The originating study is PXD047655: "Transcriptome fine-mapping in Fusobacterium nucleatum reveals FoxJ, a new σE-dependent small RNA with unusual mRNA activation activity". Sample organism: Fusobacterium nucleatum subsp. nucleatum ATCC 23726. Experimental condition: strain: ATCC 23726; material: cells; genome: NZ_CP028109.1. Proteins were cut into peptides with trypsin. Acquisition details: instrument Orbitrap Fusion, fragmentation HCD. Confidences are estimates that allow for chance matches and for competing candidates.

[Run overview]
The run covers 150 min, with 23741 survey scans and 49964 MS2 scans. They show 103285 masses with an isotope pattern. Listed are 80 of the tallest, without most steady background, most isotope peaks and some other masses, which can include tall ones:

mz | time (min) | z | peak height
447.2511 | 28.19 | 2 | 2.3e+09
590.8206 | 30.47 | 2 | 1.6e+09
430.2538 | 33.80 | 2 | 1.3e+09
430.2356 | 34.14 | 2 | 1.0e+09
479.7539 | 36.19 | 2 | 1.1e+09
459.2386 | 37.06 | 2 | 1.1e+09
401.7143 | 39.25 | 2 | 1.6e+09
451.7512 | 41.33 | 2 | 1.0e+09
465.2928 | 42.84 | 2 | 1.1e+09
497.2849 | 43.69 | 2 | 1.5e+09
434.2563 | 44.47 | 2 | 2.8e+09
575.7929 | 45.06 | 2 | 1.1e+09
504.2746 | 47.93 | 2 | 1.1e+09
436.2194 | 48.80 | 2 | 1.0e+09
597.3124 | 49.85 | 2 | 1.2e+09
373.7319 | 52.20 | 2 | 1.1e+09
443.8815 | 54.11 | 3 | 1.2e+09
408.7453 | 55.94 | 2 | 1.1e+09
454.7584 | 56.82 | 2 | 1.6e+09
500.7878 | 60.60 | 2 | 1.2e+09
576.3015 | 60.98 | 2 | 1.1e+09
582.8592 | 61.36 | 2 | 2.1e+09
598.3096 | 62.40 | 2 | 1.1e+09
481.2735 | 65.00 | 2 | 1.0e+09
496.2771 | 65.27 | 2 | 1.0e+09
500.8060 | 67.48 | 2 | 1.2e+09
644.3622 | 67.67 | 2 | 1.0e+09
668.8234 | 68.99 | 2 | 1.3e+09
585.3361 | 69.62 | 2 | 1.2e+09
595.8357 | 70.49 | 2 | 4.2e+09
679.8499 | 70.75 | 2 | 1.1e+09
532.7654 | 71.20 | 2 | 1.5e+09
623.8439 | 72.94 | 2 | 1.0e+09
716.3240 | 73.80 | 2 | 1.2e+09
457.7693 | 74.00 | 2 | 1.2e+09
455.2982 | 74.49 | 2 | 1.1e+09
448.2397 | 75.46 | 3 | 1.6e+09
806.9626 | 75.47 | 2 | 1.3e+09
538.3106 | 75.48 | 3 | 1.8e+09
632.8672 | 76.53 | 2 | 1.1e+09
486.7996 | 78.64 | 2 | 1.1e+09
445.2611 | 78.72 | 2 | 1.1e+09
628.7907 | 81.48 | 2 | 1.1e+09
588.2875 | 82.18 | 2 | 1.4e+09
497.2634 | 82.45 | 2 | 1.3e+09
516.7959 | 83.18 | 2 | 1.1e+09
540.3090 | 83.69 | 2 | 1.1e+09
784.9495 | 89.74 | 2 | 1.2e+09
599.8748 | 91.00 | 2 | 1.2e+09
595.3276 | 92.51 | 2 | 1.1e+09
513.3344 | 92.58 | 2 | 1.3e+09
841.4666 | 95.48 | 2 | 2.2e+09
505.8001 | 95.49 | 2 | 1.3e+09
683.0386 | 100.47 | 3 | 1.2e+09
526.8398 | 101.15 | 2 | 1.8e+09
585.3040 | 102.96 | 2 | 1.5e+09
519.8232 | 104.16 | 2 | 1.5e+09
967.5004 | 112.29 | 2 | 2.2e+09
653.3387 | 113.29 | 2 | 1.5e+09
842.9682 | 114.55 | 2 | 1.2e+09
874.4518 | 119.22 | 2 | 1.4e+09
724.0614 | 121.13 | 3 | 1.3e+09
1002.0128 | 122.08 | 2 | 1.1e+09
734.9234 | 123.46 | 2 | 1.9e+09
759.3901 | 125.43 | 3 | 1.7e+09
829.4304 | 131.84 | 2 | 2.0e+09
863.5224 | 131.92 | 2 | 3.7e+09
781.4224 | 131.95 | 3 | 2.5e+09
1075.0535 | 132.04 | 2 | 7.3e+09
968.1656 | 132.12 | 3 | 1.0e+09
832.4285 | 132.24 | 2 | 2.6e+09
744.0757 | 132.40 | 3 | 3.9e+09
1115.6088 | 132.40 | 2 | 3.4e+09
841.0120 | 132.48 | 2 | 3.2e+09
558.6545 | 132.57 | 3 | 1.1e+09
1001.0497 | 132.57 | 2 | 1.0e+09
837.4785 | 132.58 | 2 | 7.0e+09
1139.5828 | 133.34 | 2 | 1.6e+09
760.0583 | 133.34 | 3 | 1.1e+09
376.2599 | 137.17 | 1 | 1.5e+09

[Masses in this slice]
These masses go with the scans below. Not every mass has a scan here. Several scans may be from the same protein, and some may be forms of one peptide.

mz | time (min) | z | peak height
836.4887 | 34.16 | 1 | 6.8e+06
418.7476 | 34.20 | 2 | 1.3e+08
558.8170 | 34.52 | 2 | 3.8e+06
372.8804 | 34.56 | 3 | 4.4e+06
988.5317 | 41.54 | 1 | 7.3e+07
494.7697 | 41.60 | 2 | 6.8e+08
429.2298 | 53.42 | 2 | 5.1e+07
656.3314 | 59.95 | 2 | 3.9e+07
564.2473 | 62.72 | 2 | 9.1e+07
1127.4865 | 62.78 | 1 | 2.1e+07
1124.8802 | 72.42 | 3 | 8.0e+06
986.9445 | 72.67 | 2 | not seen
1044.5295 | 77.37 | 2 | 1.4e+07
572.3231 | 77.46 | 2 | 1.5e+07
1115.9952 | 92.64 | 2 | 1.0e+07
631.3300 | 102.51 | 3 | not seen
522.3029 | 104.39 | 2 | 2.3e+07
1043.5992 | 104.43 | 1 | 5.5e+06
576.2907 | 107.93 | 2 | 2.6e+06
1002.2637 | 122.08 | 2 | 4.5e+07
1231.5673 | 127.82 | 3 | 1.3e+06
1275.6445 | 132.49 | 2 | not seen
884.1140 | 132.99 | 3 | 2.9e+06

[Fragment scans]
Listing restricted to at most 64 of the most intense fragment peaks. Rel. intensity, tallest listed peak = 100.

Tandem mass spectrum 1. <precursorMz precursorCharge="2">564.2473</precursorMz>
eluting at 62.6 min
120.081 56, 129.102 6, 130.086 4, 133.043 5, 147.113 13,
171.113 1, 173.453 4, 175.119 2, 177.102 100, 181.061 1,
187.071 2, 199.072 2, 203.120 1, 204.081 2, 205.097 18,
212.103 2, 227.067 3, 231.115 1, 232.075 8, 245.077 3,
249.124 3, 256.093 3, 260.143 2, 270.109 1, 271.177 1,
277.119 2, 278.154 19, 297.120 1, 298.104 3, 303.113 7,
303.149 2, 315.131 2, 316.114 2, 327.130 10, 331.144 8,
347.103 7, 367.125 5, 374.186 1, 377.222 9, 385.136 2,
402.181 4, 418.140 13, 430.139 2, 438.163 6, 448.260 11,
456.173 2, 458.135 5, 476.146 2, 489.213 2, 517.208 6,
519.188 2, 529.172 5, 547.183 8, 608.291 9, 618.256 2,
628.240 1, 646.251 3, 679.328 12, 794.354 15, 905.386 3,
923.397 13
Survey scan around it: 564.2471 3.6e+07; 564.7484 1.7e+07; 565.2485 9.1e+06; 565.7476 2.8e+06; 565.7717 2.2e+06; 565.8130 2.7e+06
Proposed sequence: GFEDAC(+57.02)AVMK, firm
Source protein: L-lactate dehydrogenase (ldh, Q8RED8)
Ion assignments:
120.081: immonium F
129.102: y1-H2O
130.086: y1-NH3
133.043: immonium C(cam)
147.113: y1
171.113: internal-AV
177.102: a2
187.071: internal-DA
203.120: internal-VM-CO
204.081: internal-AC(+57.02)-CO
205.097: b2
227.067: internal-ED-H2O
231.115: internal-VM
232.075: internal-AC(+57.02)
245.077: internal-ED
249.124: internal-FE-CO
260.143: y2-H2O
277.119: internal-FE
278.154: y2
298.104: internal-EDA-H2O
303.113: internal-AC(+57.02)A
316.114: internal-EDA
331.144: internal-C(+57.02)AV
347.103: internal-DAC(+57.02)
377.222: y3
402.181: internal-AC(+57.02)AV
418.140: internal-DAC(+57.02)A
448.260: y4
476.146: internal-EDAC(+57.02)
608.291: y5
679.328: y6
794.354: y7
905.386: y8-H2O
923.397: y8

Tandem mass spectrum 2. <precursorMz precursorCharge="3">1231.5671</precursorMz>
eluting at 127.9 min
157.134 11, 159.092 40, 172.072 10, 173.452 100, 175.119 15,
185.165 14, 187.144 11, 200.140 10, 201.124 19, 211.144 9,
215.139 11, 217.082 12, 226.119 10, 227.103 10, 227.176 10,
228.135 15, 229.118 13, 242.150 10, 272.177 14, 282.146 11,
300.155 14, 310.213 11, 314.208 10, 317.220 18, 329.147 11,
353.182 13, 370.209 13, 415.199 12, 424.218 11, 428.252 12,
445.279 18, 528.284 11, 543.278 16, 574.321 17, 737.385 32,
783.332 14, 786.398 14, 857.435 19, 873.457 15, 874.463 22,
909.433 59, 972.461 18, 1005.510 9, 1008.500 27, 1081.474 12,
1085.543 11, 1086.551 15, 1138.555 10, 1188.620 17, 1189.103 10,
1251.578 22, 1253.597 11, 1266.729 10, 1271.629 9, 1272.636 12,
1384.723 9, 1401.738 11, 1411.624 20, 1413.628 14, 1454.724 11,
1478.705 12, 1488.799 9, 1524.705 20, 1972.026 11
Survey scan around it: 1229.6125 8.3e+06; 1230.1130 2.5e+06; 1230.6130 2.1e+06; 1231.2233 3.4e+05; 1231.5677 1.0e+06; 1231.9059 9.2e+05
Proposed sequence: AKEDVTNVDIWLYSEC(+57.02)GWLC(+57.02)NEVGDYEQGLK with an M+2 precursor, firm
Source protein: Tetratricopeptide repeat protein (HMPREF0397_0107, D5RA72)
Ion assignments:
159.092: immonium W
200.140: b2
317.220: y3
329.147: internal-NVD
415.199: internal-DIW
428.252: y4-NH3
445.279: y4
528.284: internal-DIWL
543.278: b5
574.321: y5
737.385: y6
857.435: b8
909.433: y8
972.461: b9
1008.500: y9
1085.543: b10
1086.551: b10 isotope
1251.578: y11
1271.629: b11
1272.636: b11 isotope
1384.723: b12
1411.624: y12
1524.705: y13

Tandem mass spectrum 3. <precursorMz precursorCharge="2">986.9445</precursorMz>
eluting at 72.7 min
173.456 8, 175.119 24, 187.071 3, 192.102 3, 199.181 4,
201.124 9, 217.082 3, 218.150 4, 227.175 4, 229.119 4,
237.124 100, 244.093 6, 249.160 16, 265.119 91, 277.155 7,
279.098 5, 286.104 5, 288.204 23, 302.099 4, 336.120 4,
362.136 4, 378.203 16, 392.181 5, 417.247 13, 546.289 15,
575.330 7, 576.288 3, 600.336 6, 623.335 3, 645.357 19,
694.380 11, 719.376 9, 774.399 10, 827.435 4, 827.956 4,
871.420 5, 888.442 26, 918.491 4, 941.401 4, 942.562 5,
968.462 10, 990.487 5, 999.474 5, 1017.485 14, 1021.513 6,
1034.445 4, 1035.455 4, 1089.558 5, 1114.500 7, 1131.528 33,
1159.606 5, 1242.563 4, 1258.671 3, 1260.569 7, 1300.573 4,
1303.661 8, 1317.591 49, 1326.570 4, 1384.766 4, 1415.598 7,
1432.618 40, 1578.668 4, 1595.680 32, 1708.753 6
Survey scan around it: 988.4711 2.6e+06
Proposed sequence: TYIYDGENENEVEEIR, firm
Source protein: GDYXXLXY protein (HMPREF0397_1251, D5RDG6)
Ion assignments:
175.119: y1
187.071: internal-GE
201.124: internal-EV-CO
229.119: internal-EV
237.124: a2
244.093: internal-EN
249.160: internal-YI-CO
265.119: b2
277.155: internal-YI
279.098: internal-YD
288.204: y2
302.099: internal-DGE
336.120: internal-YDG
378.203: b3
392.181: internal-IYD
417.247: y3
546.289: y4
645.357: y5
774.399: y6
871.420: y7-NH3
888.442: y7
999.474: y8-H2O
1017.485: y8
1114.500: y9-NH3
1131.528: y9
1242.563: y10-H2O
1260.569: y10
1300.573: y11-NH3
1317.591: y11
1415.598: y12-NH3
1432.618: y12
1578.668: y13-NH3
1595.680: y13
1708.753: y14

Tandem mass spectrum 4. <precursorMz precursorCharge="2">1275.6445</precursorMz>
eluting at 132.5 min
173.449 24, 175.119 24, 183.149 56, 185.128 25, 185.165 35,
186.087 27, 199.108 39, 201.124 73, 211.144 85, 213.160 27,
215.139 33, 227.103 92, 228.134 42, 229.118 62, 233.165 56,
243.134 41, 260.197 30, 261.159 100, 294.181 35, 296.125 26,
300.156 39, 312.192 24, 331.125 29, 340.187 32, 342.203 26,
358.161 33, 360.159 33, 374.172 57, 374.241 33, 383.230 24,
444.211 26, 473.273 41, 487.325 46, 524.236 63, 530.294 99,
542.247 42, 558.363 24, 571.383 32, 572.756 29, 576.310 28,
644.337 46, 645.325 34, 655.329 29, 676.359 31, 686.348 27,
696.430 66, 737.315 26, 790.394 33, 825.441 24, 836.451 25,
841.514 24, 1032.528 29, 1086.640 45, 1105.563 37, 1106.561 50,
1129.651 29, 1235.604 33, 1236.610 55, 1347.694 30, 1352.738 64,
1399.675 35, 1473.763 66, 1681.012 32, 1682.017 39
Proposed sequence: IFINSEIGYLYGFLENSEEALK with an M+1 precursor, good
Source protein: Tetratricopeptide repeat protein (HMPREF0397_0107, D5RA72)
Ion assignments:
233.165: a2
260.197: y2
261.159: b2
374.241: b3
676.359: y6
686.348: b6-H2O
790.394: y7
1032.528: y9
1236.610: y11
1399.675: y12

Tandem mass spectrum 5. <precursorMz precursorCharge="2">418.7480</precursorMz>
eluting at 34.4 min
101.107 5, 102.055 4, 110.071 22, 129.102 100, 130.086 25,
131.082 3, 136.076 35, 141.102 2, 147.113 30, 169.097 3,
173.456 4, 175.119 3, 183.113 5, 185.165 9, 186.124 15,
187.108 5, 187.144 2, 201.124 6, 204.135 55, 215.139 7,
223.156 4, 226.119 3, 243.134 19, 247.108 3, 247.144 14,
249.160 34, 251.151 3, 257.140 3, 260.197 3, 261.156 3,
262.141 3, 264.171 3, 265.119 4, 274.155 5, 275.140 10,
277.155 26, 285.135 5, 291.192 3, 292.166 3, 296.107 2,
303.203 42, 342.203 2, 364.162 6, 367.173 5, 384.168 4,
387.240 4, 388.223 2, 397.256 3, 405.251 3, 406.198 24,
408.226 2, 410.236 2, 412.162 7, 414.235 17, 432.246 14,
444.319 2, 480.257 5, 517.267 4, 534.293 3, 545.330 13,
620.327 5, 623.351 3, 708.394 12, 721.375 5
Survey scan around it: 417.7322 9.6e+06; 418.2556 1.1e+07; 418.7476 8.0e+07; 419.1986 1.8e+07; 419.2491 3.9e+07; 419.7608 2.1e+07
Proposed sequence: KYIEVGK, firm
Source protein: L-lactate dehydrogenase (ldh, Q8RED8)
Ion assignments:
101.107: a1
102.055: immonium E
129.102: y1-H2O
130.086: y1-NH3
136.076: immonium Y
147.113: y1
186.124: y2-H2O
187.108: y2-NH3
204.135: y2
215.139: internal-IE-CO
243.134: internal-IE
249.160: internal-YI-CO
264.171: a2
274.155: b2-H2O
275.140: b2-NH3
277.155: internal-YI
292.166: b2
303.203: y3
342.203: internal-IEV
387.240: b3-H2O
388.223: b3-NH3
405.251: b3
406.198: internal-YIE
410.236: prec-NH3²⁺
414.235: y4-H2O
432.246: y4
517.267: b4-NH3
534.293: b4
545.330: y5
708.394: y6

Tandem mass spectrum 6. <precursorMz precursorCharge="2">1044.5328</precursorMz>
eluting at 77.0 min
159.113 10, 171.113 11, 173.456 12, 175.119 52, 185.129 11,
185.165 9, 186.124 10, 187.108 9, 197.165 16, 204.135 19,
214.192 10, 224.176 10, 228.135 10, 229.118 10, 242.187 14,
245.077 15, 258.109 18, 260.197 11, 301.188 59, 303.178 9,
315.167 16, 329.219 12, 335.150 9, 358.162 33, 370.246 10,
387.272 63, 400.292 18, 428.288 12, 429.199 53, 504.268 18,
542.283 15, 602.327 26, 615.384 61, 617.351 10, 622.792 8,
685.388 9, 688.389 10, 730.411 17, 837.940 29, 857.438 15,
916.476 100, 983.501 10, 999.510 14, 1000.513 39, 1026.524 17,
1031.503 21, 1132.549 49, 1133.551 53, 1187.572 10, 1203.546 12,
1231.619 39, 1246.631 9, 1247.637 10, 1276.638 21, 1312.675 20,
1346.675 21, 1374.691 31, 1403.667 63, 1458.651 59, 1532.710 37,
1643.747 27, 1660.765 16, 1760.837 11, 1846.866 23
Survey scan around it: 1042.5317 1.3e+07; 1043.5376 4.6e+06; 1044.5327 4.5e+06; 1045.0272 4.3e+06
Proposed sequence: KISVQEGDVTDGEDLDLVR, good
Source protein: Tetratricopeptide repeat protein (HMPREF0397_0107, D5RA72)
Ion assignments:
159.113: internal-SV-CO
175.119: y1
187.108: internal-SV
214.192: a2
224.176: b2-H2O
228.135: internal-VQ
229.118: internal-DL
242.187: b2
245.077: internal-ED
258.109: internal-QE
315.167: internal-SVQ
329.219: b3
358.162: internal-EDL
370.246: y3-NH3
387.272: y3
400.292: a4
428.288: b4
615.384: y5
685.388: b6
730.411: y6
857.438: b8
916.476: y8
1031.503: y9
1132.549: y10
1133.551: y10 isotope
1231.619: y11
1403.667: y13
1532.710: y14
1643.747: y15-NH3
1660.765: y15
1846.866: y17

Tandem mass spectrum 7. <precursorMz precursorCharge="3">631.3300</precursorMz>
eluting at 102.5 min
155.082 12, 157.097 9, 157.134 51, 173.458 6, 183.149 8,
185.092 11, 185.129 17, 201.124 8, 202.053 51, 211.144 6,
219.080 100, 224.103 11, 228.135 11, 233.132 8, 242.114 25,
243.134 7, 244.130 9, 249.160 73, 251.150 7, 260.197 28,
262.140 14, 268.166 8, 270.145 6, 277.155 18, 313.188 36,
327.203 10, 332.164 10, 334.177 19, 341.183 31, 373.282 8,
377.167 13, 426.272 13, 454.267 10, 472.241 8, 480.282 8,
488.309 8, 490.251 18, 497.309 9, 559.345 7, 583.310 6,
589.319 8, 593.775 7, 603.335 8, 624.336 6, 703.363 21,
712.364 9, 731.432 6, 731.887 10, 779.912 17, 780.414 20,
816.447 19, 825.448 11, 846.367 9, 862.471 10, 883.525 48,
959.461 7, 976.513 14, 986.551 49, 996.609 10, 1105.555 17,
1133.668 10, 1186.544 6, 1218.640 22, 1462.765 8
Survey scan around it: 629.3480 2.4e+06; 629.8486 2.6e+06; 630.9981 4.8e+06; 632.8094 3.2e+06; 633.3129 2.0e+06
Proposed sequence: no reliable match
Some peaks fit a peptide that may have been co-isolated: YLGLINVIDDK (2+, m/z 631.85): y2 262.140, b2 277.155, b3 334.177, y3 377.167, y4 490.251, y5 589.319, y6 703.363, y7 816.447, y9 986.551

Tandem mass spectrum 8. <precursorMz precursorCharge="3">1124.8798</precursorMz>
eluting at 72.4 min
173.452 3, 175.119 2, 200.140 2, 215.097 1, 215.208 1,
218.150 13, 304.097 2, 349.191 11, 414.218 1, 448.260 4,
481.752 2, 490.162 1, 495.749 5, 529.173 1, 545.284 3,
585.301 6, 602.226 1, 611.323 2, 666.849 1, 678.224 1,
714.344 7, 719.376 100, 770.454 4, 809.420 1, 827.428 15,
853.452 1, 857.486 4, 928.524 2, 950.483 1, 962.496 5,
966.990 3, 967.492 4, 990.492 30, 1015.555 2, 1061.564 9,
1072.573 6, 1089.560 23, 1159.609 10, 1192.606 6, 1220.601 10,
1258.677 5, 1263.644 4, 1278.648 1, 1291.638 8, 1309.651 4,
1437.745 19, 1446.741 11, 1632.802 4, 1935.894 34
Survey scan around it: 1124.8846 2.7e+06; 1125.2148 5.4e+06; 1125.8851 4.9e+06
Proposed sequence: YFENEAKTDDKNAIVWASLGQIYMNFFR with an M+2 precursor, speculative; else YFENEAKTDDKN(+0.98)AIVWASLGQIYMNFFR with an M+1 precursor, speculative
The 1 Da shift has two readings: isotope or deamidation.
Source protein: Tetratricopeptide repeat protein (HMPREF0397_0107, D5RA72), if the peptide is right
Ion assignments (best match):
175.119: y1
495.749: y7²⁺
714.344: y5
990.492: y7
1446.741: y12
1632.802: y13

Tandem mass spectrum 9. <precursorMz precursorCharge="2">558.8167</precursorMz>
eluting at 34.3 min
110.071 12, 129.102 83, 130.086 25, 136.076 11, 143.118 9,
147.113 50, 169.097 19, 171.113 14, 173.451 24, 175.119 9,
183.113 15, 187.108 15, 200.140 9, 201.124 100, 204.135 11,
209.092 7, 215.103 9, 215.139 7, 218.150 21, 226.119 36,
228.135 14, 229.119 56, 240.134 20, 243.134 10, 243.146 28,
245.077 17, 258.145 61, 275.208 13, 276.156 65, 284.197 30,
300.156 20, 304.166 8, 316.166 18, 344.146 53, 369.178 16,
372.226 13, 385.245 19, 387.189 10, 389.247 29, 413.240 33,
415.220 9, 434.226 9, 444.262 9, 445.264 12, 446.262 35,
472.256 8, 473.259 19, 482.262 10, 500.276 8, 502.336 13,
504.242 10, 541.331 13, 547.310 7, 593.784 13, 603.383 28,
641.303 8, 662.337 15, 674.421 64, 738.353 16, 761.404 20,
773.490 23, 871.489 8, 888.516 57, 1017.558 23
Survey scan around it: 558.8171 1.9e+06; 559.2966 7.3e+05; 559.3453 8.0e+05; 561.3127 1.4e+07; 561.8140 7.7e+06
Proposed sequence: VEDVATINKK, firm
Source protein: Large ribosomal subunit protein uL23 (rplW, Q8RIF7)
Ion assignments:
129.102: y1-H2O
130.086: y1-NH3
147.113: y1
201.124: a2
229.119: b2
275.208: y2
344.146: b3
372.226: y3-NH3
385.245: internal-VATI
387.189: internal-DVAT
389.247: y3
500.276: y9-H2O²⁺
502.336: y4
603.383: y5
674.421: y6
773.490: y7
871.489: y8-NH3
888.516: y8
1017.558: y9

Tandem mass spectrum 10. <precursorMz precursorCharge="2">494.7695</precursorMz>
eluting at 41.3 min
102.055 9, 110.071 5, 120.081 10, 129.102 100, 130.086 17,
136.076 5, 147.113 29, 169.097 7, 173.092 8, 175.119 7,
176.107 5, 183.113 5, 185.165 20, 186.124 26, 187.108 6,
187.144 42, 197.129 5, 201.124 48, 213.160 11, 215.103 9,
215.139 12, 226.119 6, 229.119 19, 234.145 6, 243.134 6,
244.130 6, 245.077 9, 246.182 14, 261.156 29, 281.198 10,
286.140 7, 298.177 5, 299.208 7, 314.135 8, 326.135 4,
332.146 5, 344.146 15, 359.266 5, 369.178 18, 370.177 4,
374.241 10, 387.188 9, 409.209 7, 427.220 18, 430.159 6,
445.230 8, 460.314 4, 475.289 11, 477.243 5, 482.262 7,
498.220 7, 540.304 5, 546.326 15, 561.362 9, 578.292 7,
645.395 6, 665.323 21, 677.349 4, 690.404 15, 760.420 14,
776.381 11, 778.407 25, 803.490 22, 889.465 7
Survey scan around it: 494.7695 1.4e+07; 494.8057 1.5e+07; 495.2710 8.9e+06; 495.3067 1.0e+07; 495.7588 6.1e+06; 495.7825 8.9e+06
Against scan 9, this peptide measures about 128.09 Da lighter. The peaks in common include scan 9's b2, b3 and y1. Moved by the same mass: that scan's y3 to 261.156 (y2 here), y4 to 374.241 (y3 here), y5 to 475.289 (y4 here), y6 to 546.326 (y5 here), y7 to 645.395 (y6 here).
Proposed sequence: VEDVATINK, firm
Source protein: Large ribosomal subunit protein uL23 (rplW, Q8RIF7)
Ion assignments:
102.055: immonium E
129.102: y1-H2O
130.086: y1-NH3
147.113: y1
201.124: a2
229.119: b2
244.130: y2-NH3
261.156: y2
286.140: internal-DVA
326.135: b3-H2O
344.146: b3
374.241: y3
387.188: internal-DVAT
475.289: y4
546.326: y5
645.395: y6
760.420: y7
889.465: y8
Probably co-isolated: GKLETTIVK (2+, m/z 494.81): b2 186.124, y2 246.182, b3 299.208, y3 359.266, y4 460.314, y5 561.362, y6 690.404, y7 803.490

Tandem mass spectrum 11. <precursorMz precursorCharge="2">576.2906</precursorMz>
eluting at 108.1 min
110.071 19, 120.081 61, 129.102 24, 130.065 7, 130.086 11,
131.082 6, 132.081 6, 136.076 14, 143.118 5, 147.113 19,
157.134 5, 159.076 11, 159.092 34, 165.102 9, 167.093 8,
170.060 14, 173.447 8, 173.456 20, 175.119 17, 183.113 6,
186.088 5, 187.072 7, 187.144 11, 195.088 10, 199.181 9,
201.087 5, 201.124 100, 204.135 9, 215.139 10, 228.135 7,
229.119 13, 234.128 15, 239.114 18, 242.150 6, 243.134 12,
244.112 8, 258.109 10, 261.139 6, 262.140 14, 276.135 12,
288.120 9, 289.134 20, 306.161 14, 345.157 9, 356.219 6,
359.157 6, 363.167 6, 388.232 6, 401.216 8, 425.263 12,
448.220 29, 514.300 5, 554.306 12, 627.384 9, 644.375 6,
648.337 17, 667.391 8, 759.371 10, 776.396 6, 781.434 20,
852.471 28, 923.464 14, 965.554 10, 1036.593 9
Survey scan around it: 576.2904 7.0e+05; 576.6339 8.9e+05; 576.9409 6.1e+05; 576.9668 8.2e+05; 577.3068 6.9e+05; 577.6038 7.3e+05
Proposed sequence: DIFQSIWDK, firm
Source protein: Ser/Thr phosphatase family protein (HMPREF0397_1872, D5RF87)
Ion assignments:
120.081: immonium F
129.102: y1-H2O
130.086: y1-NH3
147.113: y1
159.092: immonium W
201.124: a2
229.119: b2
262.140: y2
345.157: internal-FQS-H2O
363.167: internal-FQS
448.220: y3
648.337: y5
759.371: y6-NH3
776.396: y6
923.464: y7

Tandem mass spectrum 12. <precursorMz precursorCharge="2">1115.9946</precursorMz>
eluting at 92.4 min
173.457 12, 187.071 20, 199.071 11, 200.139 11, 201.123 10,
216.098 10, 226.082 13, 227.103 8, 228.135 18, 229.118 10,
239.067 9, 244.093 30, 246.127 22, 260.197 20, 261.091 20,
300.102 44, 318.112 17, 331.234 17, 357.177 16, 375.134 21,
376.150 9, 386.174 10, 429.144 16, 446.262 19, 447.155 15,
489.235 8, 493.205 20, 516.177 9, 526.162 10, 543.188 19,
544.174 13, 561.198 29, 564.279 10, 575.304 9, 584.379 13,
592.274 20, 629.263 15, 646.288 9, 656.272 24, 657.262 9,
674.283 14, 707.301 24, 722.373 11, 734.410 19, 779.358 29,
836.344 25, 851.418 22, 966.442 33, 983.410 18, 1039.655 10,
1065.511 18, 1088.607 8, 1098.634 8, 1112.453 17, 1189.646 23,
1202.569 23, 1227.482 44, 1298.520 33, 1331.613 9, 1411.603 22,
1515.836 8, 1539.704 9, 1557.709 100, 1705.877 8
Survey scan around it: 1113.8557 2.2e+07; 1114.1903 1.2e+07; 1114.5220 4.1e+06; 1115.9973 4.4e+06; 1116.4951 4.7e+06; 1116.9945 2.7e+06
Proposed sequence: EGMENIPEEHVDEFEDALK, firm
Source protein: Tetratricopeptide repeat protein (HMPREF0397_0107, D5RA72)
Ion assignments:
187.071: b2
200.139: internal-NI-CO
216.098: internal-EN-CO
226.082: internal-EN-H2O
227.103: internal-PE
228.135: internal-NI
244.093: internal-EN
260.197: y2
261.091: internal-ME
300.102: b3-H2O
318.112: b3
331.234: y3
357.177: internal-ENI
375.134: internal-MEN
429.144: b4-H2O
446.262: y4
447.155: b4
493.205: internal-PEEH
543.188: b5-H2O
544.174: b5-NH3
561.198: b5
575.304: y5
592.274: internal-PEEHV
646.288: a6
656.272: b6-H2O
657.262: b6-NH3
674.283: b6
707.301: internal-PEEHVD
722.373: y6
779.358: y13²⁺
851.418: y7
966.442: y8
1065.511: y9
1202.569: y10
1331.613: y11
1539.704: y13-H2O
1557.709: y13

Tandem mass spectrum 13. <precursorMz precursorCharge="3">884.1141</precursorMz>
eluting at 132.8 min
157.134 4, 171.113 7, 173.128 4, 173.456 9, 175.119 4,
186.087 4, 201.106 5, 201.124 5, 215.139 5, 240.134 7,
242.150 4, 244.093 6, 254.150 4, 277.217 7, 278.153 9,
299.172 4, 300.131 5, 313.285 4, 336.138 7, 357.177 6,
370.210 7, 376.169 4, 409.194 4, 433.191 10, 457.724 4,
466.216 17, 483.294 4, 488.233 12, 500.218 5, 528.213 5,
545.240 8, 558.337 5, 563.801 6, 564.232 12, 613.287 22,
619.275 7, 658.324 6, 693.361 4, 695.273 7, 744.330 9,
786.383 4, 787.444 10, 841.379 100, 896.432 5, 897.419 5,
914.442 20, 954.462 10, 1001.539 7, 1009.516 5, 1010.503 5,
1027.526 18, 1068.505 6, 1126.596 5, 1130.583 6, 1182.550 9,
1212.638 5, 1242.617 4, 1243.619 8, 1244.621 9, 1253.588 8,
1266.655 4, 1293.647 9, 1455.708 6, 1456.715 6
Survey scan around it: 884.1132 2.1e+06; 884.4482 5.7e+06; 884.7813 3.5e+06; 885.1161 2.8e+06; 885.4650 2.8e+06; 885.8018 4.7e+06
Proposed sequence: LGMNEIGAAGLVASLANNIPMFGMMK, firm
Source protein: Ethanolamine utilization protein, EutH (eutH, D5RF28)
Ion assignments:
171.113: b2
173.128: internal-SL-CO
186.087: internal-AN
201.124: internal-SL
242.150: internal-IGA
244.093: internal-NE
278.153: y2
299.172: internal-LAN
300.131: internal-ANN
336.138: internal-MFG
357.177: internal-NEI
376.169: internal-PMF
409.194: y3
433.191: internal-PMFG
466.216: y4
528.213: b5-NH3
545.240: b5
564.232: internal-PMFGM
613.287: y5
658.324: b6
695.273: internal-PMFGMM
744.330: y6
786.383: b8
841.379: y7
896.432: b10-H2O
897.419: b10-NH3
914.442: b10
954.462: y8
1009.516: b11-H2O
1010.503: b11-NH3
1027.526: b11
1068.505: y9
1126.596: b12
1182.550: y10
1253.588: y11
1266.655: b14-H2O

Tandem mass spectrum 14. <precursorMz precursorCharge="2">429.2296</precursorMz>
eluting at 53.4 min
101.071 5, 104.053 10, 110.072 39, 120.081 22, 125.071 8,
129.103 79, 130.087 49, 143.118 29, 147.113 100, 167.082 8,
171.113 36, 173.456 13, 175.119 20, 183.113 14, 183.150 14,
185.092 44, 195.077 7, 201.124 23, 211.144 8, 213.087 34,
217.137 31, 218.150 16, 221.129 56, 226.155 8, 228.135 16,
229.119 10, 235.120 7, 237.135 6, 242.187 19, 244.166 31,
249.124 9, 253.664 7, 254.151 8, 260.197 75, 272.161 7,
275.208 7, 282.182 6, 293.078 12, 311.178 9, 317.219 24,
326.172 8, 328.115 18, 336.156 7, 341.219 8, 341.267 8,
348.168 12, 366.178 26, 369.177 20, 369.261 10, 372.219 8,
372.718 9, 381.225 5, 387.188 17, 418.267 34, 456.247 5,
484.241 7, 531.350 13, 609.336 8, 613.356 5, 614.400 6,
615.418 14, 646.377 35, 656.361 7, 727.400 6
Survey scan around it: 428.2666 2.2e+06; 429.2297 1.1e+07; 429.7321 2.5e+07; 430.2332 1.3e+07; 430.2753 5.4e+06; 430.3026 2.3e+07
Proposed sequence: TFEVHPK, good
Source protein: Large ribosomal subunit protein uL23 (rplW, Q8RIF7)
Ion assignments:
110.072: immonium H
120.081: immonium F
129.103: y1-H2O
130.087: y1-NH3
147.113: y1
221.129: a2
226.155: y2-H2O
244.166: y2
249.124: b2
348.168: internal-EVH-H2O
366.178: internal-EVH
381.225: y3
609.336: y5

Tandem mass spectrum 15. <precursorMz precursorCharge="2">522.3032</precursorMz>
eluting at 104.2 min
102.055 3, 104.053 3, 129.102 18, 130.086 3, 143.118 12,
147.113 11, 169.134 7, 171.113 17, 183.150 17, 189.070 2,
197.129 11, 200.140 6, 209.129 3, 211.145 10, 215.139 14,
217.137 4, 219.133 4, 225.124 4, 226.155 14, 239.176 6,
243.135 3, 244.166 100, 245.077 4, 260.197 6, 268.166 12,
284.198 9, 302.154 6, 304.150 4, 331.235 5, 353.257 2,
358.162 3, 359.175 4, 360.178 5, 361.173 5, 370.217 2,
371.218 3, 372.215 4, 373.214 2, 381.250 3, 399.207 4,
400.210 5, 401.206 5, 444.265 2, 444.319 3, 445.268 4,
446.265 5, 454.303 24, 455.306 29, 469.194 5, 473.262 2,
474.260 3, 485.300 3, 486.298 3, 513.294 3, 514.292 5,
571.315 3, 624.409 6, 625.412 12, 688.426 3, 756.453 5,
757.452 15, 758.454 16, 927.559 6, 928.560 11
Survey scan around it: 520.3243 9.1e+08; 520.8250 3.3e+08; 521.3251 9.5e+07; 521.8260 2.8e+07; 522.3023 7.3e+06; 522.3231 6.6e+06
Proposed sequence: ELEDLIAKI, good
Source protein: Tetratricopeptide repeat protein (HMPREF0397_0107, D5RA72)
Ion assignments:
102.055: a1
215.139: a2
225.124: b2-H2O
243.135: b2
260.197: y2
331.235: y3
444.319: y4
469.194: b4-H2O
513.294: prec-H2O²⁺

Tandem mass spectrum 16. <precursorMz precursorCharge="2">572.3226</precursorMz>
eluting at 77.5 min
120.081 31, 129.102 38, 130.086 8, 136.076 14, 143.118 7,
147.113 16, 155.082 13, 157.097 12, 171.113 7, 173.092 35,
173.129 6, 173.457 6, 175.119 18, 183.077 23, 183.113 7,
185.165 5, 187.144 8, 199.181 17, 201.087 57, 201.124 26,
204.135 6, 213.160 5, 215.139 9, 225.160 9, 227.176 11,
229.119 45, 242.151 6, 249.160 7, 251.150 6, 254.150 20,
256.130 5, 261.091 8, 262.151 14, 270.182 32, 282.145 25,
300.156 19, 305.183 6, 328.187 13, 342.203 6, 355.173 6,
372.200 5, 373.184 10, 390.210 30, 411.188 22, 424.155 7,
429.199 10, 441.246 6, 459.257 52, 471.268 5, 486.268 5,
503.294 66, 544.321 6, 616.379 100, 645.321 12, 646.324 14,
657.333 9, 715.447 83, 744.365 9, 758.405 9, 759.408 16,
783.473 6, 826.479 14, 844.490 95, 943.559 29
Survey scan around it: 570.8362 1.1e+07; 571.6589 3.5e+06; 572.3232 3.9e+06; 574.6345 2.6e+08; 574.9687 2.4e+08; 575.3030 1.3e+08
Proposed sequence: EAVEVLLQSR, firm
Source protein: Tetratricopeptide repeat protein (HMPREF0397_0107, D5RA72)
Ion assignments:
143.118: internal-AV-CO
171.113: internal-AV
173.092: a2
175.119: y1
183.077: b2-H2O
185.165: internal-VL-CO
199.181: internal-LL-CO
201.087: b2
201.124: internal-VE-CO
213.160: internal-VL
227.176: internal-LL
229.119: internal-VE
242.151: internal-LQ
262.151: y2
282.145: b3-H2O
300.156: b3
328.187: internal-VEV
342.203: internal-EVL
372.200: y3-H2O
373.184: y3-NH3
390.210: y3
411.188: b4-H2O
429.199: b4
486.268: y4-NH3
503.294: y4
616.379: y5
715.447: y6
826.479: y7-H2O
844.490: y7
943.559: y8
Probably co-isolated: GVLLLGEPGTGK (2+, m/z 570.83): y1 147.113, b2 157.097, y2 204.135, b3 270.182, y3 305.183, y5 459.257, y7 645.321, y8 758.405

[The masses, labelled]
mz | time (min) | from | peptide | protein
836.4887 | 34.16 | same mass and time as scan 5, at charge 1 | KYIEVGK | ldh
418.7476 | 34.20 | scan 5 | KYIEVGK | ldh
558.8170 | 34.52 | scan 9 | VEDVATINKK | rplW
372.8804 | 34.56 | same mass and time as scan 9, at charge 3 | VEDVATINKK | rplW
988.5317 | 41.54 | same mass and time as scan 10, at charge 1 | VEDVATINK | rplW
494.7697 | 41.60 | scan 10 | VEDVATINK | rplW
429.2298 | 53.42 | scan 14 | TFEVHPK | rplW
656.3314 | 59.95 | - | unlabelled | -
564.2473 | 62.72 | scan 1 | GFEDAC(+57.02)AVMK | ldh
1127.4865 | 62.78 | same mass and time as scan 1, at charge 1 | GFEDAC(+57.02)AVMK | ldh
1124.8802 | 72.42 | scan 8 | YFENEAKTDDKNAIVWASLGQIYMNFFR with an M+2 precursor (only a guess) | Tetratricopeptide repeat protein (D5RA72), if the peptide is right
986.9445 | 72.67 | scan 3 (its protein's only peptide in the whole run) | TYIYDGENENEVEEIR | GDYXXLXY protein (D5RDG6) (rests on one peptide)
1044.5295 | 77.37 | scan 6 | KISVQEGDVTDGEDLDLVR | Tetratricopeptide repeat protein (D5RA72)
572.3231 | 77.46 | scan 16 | EAVEVLLQSR | Tetratricopeptide repeat protein (D5RA72)
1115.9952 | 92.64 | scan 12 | EGMENIPEEHVDEFEDALK | Tetratricopeptide repeat protein (D5RA72)
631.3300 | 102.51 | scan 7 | unlabelled | -
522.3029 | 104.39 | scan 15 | ELEDLIAKI | Tetratricopeptide repeat protein (D5RA72)
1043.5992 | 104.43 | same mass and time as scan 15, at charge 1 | ELEDLIAKI | Tetratricopeptide repeat protein (D5RA72)
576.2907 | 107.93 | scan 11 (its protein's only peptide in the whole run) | DIFQSIWDK | Ser/Thr phosphatase family protein (D5RF87) (rests on one peptide)
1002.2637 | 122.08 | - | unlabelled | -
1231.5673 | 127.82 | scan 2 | AKEDVTNVDIWLYSEC(+57.02)GWLC(+57.02)NEVGDYEQGLK with an M+2 precursor | Tetratricopeptide repeat protein (D5RA72)
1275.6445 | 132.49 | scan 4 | IFINSEIGYLYGFLENSEEALK with an M+1 precursor | Tetratricopeptide repeat protein (D5RA72)
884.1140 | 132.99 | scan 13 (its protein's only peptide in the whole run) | LGMNEIGAAGLVASLANNIPMFGMMK | eutH (rests on one peptide)

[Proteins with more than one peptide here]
- Scans 1 and 5: 2 peptides of L-lactate dehydrogenase (ldh, Q8RED8). These scans cover residues 297-313 of its 318 residues.
- Scans 2, 4, 6, 12, 15 and 16: 6 peptides of Tetratricopeptide repeat protein (HMPREF0397_0107, D5RA72). These scans cover residues 65-95, 150-171, 270-298 and 318-345 of its 345 residues. Scan 8 may belong here too.
- Scans 9, 10 and 14: 3 peptides of Large ribosomal subunit protein uL23 (rplW, Q8RIF7). These scans cover residues 27-33 and 51-60 of its 95 residues.